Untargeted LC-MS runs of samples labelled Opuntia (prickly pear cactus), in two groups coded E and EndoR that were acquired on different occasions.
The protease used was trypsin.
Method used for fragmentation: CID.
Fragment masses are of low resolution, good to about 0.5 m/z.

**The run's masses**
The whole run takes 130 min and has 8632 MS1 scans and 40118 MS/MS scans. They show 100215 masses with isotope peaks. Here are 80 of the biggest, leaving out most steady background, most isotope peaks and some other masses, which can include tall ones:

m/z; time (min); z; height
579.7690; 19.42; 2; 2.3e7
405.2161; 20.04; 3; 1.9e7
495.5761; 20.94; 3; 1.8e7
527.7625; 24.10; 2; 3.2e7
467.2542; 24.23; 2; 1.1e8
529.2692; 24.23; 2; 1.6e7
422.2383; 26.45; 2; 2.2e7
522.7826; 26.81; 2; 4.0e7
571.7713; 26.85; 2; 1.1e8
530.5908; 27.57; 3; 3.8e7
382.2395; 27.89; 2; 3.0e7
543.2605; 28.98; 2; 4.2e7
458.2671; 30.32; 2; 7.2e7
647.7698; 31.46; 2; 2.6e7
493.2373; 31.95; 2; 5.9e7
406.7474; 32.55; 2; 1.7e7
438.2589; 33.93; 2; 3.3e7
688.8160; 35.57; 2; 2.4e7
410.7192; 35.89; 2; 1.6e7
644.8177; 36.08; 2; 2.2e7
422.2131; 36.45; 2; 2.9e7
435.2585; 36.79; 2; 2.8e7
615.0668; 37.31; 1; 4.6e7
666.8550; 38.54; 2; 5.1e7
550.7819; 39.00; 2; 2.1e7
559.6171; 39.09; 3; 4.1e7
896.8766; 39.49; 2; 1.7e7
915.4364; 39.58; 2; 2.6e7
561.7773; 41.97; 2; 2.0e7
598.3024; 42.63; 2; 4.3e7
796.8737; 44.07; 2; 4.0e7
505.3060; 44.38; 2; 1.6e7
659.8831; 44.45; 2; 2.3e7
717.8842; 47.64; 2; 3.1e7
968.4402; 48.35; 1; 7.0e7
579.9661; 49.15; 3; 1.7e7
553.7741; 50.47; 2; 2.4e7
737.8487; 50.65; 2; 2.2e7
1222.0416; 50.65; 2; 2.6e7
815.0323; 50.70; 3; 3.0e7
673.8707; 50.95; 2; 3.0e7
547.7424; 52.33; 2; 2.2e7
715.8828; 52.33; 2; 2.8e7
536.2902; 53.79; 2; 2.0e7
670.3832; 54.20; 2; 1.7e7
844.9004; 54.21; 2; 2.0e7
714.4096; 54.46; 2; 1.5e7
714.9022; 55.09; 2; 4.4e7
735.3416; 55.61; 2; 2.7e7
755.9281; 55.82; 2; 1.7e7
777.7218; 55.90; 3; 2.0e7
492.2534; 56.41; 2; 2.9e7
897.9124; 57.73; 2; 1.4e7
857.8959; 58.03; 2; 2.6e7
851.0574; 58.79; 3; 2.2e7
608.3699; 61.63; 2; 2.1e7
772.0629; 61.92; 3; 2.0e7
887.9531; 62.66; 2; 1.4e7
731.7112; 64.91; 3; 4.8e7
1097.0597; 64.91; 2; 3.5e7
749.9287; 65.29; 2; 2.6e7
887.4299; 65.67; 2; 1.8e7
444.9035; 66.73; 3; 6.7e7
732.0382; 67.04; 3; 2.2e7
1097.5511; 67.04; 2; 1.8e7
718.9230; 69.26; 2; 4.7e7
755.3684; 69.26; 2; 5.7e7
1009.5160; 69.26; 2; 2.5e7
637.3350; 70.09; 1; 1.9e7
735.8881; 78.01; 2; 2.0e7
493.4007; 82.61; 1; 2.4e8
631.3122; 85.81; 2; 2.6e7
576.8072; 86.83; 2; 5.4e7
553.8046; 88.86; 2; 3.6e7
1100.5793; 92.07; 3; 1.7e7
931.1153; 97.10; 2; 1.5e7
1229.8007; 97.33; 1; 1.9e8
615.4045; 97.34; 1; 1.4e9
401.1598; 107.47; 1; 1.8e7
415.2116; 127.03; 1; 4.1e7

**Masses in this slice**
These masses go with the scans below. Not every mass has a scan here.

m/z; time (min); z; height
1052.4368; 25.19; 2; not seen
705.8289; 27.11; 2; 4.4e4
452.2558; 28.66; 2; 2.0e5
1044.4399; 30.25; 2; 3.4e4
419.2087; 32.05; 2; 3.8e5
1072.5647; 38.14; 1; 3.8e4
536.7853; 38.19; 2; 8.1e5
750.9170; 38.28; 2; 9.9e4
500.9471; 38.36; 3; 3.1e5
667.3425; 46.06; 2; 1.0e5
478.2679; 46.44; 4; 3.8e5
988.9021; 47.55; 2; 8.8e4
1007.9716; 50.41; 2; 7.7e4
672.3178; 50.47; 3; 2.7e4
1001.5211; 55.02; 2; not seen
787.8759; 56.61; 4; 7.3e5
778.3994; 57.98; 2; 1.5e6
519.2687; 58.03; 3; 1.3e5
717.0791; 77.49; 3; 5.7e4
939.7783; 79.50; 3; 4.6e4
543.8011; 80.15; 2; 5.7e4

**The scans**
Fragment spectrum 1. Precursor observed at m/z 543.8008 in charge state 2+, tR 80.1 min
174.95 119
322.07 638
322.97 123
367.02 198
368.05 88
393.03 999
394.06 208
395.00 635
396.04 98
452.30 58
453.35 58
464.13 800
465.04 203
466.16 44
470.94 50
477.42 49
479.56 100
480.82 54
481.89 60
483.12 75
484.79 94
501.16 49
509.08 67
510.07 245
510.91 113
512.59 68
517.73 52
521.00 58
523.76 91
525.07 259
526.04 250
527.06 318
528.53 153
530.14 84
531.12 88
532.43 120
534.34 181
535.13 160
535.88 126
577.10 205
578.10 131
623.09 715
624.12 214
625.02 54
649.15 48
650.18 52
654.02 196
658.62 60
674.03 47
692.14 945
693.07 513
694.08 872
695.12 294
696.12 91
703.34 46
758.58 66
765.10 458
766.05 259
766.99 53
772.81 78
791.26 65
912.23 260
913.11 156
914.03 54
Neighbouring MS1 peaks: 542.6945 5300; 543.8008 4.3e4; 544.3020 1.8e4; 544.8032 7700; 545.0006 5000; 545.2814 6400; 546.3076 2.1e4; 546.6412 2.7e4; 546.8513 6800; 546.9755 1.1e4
Match: (-17.03)-QALVDLAAFR
Confidence: 99%
Runners-up: none found
Peaks accounted for:
y1: 174.95
y2: 322.07
a4: 367.02
y3: 393.03
y3 iso1: 394.06
b4: 395.00
y4: 464.13
y4 iso1: 465.04
b5: 510.07
b5 iso1: 510.91
y5: 577.10
b6: 623.09
b6 iso1: 624.12
y6: 692.14
y6 iso1: 693.07
b7: 694.08
b7 iso1: 695.12
b8: 765.10
b8 iso1: 766.05
y7: 791.26
b9: 912.23
b9 iso1: 913.11

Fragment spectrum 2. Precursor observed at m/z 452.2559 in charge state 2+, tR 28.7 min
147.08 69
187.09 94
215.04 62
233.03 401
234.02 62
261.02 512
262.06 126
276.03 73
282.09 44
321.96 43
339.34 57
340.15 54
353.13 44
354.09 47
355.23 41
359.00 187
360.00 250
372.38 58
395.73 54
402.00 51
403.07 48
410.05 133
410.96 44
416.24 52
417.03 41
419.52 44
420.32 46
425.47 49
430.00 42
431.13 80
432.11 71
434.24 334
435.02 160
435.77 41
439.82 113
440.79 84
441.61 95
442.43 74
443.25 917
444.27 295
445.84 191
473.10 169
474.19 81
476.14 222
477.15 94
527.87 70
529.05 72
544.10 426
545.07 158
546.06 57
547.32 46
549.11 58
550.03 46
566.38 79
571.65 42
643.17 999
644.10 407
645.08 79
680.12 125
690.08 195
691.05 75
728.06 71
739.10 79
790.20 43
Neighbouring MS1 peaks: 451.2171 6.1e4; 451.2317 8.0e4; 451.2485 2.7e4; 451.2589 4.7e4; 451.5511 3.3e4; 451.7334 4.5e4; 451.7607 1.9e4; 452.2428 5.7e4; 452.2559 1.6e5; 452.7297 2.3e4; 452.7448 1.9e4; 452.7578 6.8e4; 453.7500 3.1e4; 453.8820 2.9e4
Match: IFVANPSR
Confidence: 90%
Runners-up: none found
Peaks accounted for:
a2: 233.03
b2: 261.02
y3: 359.00
b3: 360.00
b4: 431.13
prec-18^2: 443.25
y4: 473.10
y5: 544.10
y6: 643.17
y6 iso1: 644.10
y7: 790.20

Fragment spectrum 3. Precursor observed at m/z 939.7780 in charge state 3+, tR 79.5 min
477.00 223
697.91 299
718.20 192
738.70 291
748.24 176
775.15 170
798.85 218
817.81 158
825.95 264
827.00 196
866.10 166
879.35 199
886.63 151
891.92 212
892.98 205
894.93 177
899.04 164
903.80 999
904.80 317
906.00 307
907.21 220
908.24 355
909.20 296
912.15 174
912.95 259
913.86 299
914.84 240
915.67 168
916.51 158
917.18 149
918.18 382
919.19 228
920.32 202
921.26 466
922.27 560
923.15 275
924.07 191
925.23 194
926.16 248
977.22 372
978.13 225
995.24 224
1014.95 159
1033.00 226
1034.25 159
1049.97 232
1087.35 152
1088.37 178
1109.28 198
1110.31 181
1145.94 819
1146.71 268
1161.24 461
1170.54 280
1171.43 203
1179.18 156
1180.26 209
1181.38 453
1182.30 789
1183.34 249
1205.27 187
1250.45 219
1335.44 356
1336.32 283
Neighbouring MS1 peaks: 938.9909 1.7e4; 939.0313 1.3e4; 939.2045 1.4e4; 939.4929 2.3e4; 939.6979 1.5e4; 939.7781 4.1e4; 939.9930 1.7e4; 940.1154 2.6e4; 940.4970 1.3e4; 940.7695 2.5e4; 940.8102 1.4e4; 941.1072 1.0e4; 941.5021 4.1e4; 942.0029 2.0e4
Match: SGFDEGKDLIVSVM(+15.99)SAMGEEQIC(+57.02)GLK isolated at M+1
Confidence: 25%
Runners-up: SGFDEGKDLIVSVMSAM(+15.99)GEEQIC(+57.02)GLK isolated at M+1 (10%)
These differ only in where the modification sits.
Fragments explained for the first candidate:
y6: 718.20
b14^2: 748.24
b18^2: 921.26
b20^2: 1049.97
b22^2: 1170.54
b23^2: 1250.45
b25^2: 1335.44

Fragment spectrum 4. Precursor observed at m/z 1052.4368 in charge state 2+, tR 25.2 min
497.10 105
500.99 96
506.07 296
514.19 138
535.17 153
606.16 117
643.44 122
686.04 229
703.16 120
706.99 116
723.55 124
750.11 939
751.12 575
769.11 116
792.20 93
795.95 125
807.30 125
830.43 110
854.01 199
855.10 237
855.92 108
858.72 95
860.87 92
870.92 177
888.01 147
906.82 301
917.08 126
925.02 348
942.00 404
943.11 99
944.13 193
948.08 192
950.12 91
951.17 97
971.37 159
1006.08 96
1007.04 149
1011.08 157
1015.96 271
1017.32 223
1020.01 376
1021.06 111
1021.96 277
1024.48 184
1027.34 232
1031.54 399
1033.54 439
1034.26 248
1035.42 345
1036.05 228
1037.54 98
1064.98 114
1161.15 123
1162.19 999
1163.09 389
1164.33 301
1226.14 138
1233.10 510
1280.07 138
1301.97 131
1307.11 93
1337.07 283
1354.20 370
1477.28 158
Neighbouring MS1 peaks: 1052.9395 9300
Match: SPAEENNEAPN(+0.98)AEPM(+15.99)ETEK
Confidence: 55%
Runners-up: none found
Peaks accounted for:
y4: 506.07
b5: 514.19
y6: 750.11
y6 iso1: 751.12
b8-17: 854.01
b8: 870.92
y16^2 or b9-17: 925.02
b9: 942.00
b9 iso1: 943.11
y8: 950.12
y9: 1064.98
y10: 1162.19
y10 iso1: 1163.09
y11: 1233.10
b13: 1354.20

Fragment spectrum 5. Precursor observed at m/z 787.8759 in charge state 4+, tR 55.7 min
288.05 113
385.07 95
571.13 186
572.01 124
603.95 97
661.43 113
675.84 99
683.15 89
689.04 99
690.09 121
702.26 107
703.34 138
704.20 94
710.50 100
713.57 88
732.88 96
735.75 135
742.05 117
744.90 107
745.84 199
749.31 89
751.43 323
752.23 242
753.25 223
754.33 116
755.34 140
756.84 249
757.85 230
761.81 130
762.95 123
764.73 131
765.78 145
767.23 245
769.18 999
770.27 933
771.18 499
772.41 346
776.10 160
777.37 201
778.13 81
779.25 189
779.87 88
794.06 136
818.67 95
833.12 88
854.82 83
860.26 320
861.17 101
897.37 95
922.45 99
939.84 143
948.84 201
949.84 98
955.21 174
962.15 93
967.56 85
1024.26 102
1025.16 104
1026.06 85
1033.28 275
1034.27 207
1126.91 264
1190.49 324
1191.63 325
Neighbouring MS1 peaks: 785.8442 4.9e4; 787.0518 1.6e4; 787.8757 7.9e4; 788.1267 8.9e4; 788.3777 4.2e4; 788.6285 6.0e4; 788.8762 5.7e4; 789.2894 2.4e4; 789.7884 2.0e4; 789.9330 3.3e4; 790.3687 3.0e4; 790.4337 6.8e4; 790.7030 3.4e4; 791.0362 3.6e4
Match: unknown

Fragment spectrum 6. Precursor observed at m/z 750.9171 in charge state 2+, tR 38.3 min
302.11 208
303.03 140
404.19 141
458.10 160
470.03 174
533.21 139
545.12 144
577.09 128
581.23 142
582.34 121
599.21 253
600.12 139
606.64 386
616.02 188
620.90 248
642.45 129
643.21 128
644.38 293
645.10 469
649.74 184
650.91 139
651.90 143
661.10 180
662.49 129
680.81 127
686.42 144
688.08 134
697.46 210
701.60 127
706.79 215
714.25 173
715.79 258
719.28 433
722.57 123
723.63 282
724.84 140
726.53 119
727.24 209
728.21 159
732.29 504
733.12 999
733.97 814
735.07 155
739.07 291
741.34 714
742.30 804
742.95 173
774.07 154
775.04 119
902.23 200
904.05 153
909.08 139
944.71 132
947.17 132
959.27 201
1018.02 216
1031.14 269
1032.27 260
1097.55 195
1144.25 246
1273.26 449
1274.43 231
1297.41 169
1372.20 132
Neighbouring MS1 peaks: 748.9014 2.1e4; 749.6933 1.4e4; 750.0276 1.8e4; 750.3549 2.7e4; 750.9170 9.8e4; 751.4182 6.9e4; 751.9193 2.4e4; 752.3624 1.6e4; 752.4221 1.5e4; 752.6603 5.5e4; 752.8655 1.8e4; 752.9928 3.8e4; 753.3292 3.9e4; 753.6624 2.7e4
Match: KVEIEQLQETVGK
Confidence: 99%
Runners-up: none found
Peaks accounted for:
y4: 404.19
b4: 470.03
y5: 533.21
b5: 599.21
y6: 661.10
b6: 727.24
y7: 774.07
y8: 902.23
y9: 1031.14
y10: 1144.25
y11: 1273.26
y11 iso1: 1274.43
b11: 1297.41

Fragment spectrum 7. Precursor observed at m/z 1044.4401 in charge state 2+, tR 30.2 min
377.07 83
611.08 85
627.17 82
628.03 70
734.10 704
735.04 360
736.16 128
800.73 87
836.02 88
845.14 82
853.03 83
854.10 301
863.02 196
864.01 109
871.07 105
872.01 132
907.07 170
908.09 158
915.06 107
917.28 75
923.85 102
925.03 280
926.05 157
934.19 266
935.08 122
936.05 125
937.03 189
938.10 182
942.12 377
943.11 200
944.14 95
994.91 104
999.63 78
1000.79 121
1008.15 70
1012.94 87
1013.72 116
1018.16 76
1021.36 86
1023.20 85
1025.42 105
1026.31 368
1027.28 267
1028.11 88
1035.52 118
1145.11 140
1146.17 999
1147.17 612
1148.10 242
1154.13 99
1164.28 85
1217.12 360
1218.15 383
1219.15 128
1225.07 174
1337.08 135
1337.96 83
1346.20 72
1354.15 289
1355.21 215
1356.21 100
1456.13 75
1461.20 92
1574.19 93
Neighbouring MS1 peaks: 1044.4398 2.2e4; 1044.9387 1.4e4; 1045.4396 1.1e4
Match: SPAEENNEAPN(+0.98)AEPMETEK
Confidence: 95%
Runners-up: none found
Peaks accounted for:
y3: 377.07
b6-17: 611.08
y6: 734.10
y6 iso1: 735.04
y7-18: 845.14
b8-18: 853.03
b8-17: 854.10
y7: 863.02
y7 iso1: 864.01
b8: 871.07
b9-17: 925.03
b9-17 iso1: 926.05
y8: 934.19
y8 iso1: 935.08
b9: 942.12
b9 iso1: 943.11
y18^2: 1000.79
y10: 1146.17
y10 iso1: 1147.17
b11: 1154.13
y11: 1217.12
b12: 1225.07
b13-17: 1337.08
b13-17 iso1: 1337.96
y12: 1346.20
b13: 1354.15
b13 iso1: 1355.21
y14: 1574.19

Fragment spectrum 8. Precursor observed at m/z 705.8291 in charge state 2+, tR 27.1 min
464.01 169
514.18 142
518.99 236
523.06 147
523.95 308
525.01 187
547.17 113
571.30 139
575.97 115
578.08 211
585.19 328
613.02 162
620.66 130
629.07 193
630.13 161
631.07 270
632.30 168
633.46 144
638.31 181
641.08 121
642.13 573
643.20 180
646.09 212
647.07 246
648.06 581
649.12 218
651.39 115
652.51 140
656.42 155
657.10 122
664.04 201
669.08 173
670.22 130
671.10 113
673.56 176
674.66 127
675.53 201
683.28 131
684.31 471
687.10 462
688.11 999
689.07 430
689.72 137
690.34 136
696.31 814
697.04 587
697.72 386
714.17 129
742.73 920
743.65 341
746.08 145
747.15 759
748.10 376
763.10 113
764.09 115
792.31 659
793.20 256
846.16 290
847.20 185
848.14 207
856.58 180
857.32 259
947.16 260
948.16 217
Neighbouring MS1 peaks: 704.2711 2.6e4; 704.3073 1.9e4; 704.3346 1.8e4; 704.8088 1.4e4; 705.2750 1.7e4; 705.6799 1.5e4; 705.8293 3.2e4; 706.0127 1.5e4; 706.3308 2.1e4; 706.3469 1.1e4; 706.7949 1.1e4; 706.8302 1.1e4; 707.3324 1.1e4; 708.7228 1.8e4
Match: YGNETVVENTER
Confidence: 90%
Runners-up: none found
Peaks accounted for:
b4: 464.01
y4: 518.99
y5-17: 631.07
b6-18: 646.09
b6-17: 647.07
y5: 648.06
y5 iso1: 649.12
b6: 664.04
b7-17: 746.08
y6: 747.15
y6 iso1: 748.10
b7: 763.10
y7: 846.16
y7 iso1: 847.20
y8: 947.16

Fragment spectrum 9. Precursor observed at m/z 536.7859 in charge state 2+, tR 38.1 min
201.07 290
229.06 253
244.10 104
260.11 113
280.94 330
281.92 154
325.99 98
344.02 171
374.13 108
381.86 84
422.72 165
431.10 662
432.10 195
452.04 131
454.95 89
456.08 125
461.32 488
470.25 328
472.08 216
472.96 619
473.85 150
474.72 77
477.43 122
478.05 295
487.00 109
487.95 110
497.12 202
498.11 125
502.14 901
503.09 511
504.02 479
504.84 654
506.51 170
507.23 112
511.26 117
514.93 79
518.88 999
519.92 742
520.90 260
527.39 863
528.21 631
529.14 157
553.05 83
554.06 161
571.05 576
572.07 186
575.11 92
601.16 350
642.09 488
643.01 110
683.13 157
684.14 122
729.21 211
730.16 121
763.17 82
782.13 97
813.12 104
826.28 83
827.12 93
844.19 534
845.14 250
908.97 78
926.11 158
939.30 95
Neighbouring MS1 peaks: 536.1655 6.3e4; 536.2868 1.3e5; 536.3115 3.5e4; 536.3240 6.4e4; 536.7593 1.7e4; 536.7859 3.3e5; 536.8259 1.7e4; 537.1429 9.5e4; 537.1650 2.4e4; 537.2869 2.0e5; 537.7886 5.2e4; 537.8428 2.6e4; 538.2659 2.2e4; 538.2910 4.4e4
Match: DLDQVAGNIK
Confidence: 99%
Runners-up: none found
Peaks accounted for:
b2: 229.06
y2: 260.11
b3-18: 325.99
b3: 344.02
y3: 374.13
y8^2: 422.72
y4: 431.10
y4 iso1: 432.10
b4-17: 454.95
b4: 472.08
y5: 502.14
prec-18^2: 527.39
b5-18: 553.05
b5-17: 554.06
b5: 571.05
b5 iso1: 572.07
y6: 601.16
b6: 642.09
b6 iso1: 643.01
y7: 729.21
y7 iso1: 730.16
b8: 813.12
y8-18: 826.28
y8: 844.19
y8 iso1: 845.14
y9-18: 939.30

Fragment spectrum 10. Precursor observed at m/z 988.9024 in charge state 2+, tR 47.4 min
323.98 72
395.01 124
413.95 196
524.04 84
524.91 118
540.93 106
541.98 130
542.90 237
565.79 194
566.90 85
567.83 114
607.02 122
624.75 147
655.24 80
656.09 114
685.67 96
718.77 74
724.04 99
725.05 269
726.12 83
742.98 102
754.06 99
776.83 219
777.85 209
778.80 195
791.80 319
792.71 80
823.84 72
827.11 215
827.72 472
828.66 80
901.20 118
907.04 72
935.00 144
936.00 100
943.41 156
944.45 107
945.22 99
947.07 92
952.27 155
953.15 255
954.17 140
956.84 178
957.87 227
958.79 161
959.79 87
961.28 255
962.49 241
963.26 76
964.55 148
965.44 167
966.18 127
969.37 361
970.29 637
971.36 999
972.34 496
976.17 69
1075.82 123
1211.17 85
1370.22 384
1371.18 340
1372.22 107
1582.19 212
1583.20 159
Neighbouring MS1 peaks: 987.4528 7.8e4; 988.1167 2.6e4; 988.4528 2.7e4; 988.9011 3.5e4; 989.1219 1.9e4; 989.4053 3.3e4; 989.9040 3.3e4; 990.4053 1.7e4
Match: YC(+57.02)APDPEQDFSQGYDGK
Confidence: 99%
Runners-up: none found
Peaks accounted for:
b2: 323.98
b3: 395.01
b5: 607.02
y12^2: 685.67
y13^2: 742.98
y7: 754.06
y14^2: 791.80
y15^2: 827.72
y8: 901.20
y16^2: 907.04
b8: 961.28
y12: 1370.22
y12 iso1: 1371.18
y14: 1582.19
y14 iso1: 1583.20

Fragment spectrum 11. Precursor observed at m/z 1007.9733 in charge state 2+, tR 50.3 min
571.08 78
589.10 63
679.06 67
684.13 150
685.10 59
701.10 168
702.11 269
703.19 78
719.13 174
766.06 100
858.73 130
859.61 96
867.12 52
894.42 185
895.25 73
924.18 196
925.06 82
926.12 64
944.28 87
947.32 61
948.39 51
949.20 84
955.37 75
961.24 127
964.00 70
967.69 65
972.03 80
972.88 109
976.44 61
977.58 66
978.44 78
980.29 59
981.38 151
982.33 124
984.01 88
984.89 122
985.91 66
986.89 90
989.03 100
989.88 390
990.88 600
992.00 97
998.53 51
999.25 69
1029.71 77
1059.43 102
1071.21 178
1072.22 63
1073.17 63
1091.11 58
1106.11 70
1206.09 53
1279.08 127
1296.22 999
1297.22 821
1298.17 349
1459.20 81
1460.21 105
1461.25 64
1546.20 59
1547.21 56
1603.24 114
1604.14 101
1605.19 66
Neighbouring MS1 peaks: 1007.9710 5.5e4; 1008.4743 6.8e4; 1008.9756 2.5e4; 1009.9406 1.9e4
Match: INALGSYPQFGTSGSSDDAK
Confidence: 99%
Runners-up: none found
Peaks accounted for:
y7: 679.06
b7-18: 701.10
b7-17: 702.11
b7-17 iso1: 703.19
b7: 719.13
y8: 766.06
y17^2: 858.73
y9: 867.12
y18^2: 894.42
y10: 924.18
y10 iso1: 925.06
b9: 944.28
y11: 1071.21
y11 iso1: 1072.22
y13: 1296.22
y13 iso1: 1297.22

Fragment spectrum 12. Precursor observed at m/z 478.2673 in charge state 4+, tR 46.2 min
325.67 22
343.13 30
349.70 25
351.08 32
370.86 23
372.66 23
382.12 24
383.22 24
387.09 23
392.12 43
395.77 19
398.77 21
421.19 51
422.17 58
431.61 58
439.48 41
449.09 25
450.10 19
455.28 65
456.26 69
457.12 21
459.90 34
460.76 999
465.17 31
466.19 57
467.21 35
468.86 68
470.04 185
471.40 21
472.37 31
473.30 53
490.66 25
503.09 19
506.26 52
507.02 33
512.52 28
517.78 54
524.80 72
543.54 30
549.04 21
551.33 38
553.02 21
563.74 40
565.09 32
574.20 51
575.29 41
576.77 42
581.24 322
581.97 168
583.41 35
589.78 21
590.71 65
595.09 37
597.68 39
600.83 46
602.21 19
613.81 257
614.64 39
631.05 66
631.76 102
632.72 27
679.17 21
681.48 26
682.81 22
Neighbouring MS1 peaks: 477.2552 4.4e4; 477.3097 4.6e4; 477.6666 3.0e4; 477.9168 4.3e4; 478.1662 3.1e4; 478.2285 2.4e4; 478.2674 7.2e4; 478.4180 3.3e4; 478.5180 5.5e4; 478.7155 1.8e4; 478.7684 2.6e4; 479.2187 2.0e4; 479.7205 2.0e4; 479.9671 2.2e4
Match: APLRPDIVTYVHSNISK
Confidence: 80%
Runners-up: none found
Peaks accounted for:
y15^3: 581.24
b11^2 or y16^3: 613.81

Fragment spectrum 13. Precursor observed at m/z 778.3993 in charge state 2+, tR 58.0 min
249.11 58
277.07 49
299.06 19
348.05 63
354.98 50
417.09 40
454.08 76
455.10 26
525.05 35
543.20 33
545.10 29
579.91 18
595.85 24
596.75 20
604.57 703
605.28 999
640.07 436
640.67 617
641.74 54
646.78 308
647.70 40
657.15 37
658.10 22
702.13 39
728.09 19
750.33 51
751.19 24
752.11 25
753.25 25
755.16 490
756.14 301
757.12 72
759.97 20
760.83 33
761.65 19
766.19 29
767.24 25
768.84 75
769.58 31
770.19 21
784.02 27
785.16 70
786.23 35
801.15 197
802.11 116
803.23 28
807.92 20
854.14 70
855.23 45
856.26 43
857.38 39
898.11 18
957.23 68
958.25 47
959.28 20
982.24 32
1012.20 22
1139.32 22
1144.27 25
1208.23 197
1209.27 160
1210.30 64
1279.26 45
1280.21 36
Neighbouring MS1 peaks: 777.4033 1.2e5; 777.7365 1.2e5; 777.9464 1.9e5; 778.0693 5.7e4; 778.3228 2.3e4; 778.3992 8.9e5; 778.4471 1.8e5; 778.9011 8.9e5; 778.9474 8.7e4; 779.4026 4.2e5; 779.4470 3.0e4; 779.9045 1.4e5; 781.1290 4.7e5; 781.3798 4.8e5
Match: YIAPEQVPIQFGGH
Confidence: 99%
Runners-up: none found
Peaks accounted for:
b2: 277.07
b3: 348.05
y5: 545.10
y11^2: 605.28
y12^2: 640.67
b6: 702.13
y7: 755.16
y7 iso1: 756.14
b7: 801.15
b7 iso1: 802.11
y8: 854.14
y8 iso1: 855.23
y9: 982.24
b10: 1139.32
y11: 1208.23
y11 iso1: 1209.27

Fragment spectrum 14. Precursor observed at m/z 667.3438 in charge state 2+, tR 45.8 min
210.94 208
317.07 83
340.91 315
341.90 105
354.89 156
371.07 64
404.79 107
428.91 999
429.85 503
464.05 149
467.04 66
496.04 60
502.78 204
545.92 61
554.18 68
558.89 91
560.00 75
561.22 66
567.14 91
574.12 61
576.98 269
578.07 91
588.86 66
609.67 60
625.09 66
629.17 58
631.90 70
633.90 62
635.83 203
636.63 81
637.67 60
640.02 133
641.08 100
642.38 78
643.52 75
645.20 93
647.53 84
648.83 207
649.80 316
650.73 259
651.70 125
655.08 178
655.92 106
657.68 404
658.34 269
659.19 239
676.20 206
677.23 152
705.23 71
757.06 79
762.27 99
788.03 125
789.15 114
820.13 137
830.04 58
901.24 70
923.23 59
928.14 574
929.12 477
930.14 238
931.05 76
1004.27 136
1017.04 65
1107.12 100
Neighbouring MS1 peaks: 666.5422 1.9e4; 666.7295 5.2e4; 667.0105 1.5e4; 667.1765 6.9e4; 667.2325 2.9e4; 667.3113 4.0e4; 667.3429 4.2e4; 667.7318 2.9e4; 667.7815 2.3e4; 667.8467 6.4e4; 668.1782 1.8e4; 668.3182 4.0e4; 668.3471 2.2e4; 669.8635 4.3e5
Match: GVDADTVVLM(+15.99)AAR
Confidence: 99%
Runners-up: none found
Peaks accounted for:
y3: 317.07
y4: 464.05
y9^2: 496.04
y5: 576.98
y5 iso1: 578.07
b7-18: 640.02
y6: 676.20
b8: 757.06

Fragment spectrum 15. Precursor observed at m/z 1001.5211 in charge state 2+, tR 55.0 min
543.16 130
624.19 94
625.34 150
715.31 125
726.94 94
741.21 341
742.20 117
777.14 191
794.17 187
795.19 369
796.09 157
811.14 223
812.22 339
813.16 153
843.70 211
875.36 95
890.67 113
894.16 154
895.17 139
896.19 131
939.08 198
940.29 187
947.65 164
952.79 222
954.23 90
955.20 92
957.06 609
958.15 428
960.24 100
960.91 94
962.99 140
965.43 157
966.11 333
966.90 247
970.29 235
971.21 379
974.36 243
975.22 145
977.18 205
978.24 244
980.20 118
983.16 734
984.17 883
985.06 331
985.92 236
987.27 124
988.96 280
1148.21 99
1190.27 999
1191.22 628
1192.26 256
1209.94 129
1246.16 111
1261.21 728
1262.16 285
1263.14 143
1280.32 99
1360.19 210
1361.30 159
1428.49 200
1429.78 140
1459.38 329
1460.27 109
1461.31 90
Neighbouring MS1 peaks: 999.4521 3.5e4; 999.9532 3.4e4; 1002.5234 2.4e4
Match: TTNLIVVAPETVAESQSDK
Confidence: 90%
Runners-up: none found
Peaks accounted for:
b5: 543.16
b6-18: 624.19
b7: 741.21
b7 iso1: 742.20
b8-18: 794.17
b8-17: 795.19
b8-17 iso1: 796.09
b8: 812.22
b8 iso1: 813.16
y11: 1190.27
y11 iso1: 1191.22
y12: 1261.21
y12 iso1: 1262.16
y14: 1459.38
y14 iso1: 1460.27

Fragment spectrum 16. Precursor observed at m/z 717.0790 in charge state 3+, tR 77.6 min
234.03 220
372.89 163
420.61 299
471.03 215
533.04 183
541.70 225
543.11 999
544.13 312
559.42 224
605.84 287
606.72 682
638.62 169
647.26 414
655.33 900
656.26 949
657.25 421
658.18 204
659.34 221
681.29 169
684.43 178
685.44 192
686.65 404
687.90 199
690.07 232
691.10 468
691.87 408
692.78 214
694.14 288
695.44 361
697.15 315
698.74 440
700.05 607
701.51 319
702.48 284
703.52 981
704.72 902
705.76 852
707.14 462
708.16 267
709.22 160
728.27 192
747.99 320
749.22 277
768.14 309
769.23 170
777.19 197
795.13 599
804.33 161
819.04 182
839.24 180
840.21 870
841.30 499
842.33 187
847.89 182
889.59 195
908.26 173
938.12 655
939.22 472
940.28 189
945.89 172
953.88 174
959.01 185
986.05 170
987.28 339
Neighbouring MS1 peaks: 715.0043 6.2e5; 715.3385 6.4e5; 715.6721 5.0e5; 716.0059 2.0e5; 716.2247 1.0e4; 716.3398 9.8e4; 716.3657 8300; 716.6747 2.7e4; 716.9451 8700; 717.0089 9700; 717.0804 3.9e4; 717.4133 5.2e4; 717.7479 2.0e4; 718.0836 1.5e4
Match: LGGLNSLLAVEQNPSIPLVSK
Confidence: 99%
Runners-up: none found
Peaks accounted for:
y2: 234.03
y10^2: 541.70
y5: 543.11
y5 iso1: 544.13
y11^2: 606.72
b13^2 or b7: 655.33
y6: 656.26
y6 iso1: 657.25
y13^2: 691.10
b14^2: 703.52
y14^2: 747.99
b8: 768.14
b8 iso1: 769.23
y15^2 or b16^2: 804.33
b9: 839.24
y8: 840.21
y8 iso1: 841.30
y16^2: 847.89

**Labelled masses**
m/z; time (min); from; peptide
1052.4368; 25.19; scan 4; SPAEENNEAPN(+0.98)AEPM(+15.99)ETEK (uncertain)
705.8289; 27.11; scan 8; YGNETVVENTER
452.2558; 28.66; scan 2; IFVANPSR
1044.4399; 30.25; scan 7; SPAEENNEAPN(+0.98)AEPMETEK
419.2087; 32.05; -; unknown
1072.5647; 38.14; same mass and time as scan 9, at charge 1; DLDQVAGNIK
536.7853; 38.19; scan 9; DLDQVAGNIK
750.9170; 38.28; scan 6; KVEIEQLQETVGK
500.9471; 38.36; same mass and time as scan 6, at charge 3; KVEIEQLQETVGK
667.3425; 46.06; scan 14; GVDADTVVLM(+15.99)AAR
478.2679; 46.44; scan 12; APLRPDIVTYVHSNISK (uncertain)
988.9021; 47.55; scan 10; YC(+57.02)APDPEQDFSQGYDGK
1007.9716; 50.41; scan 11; INALGSYPQFGTSGSSDDAK
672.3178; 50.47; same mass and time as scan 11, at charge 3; INALGSYPQFGTSGSSDDAK
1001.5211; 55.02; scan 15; TTNLIVVAPETVAESQSDK
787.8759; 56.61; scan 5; unknown
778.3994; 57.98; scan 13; YIAPEQVPIQFGGH
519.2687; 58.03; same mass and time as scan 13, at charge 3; YIAPEQVPIQFGGH
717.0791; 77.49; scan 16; LGGLNSLLAVEQNPSIPLVSK
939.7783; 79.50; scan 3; SGFDEGKDLIVSVM(+15.99)SAMGEEQIC(+57.02)GLK isolated at M+1 (only a guess)
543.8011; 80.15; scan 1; (-17.03)-QALVDLAAFR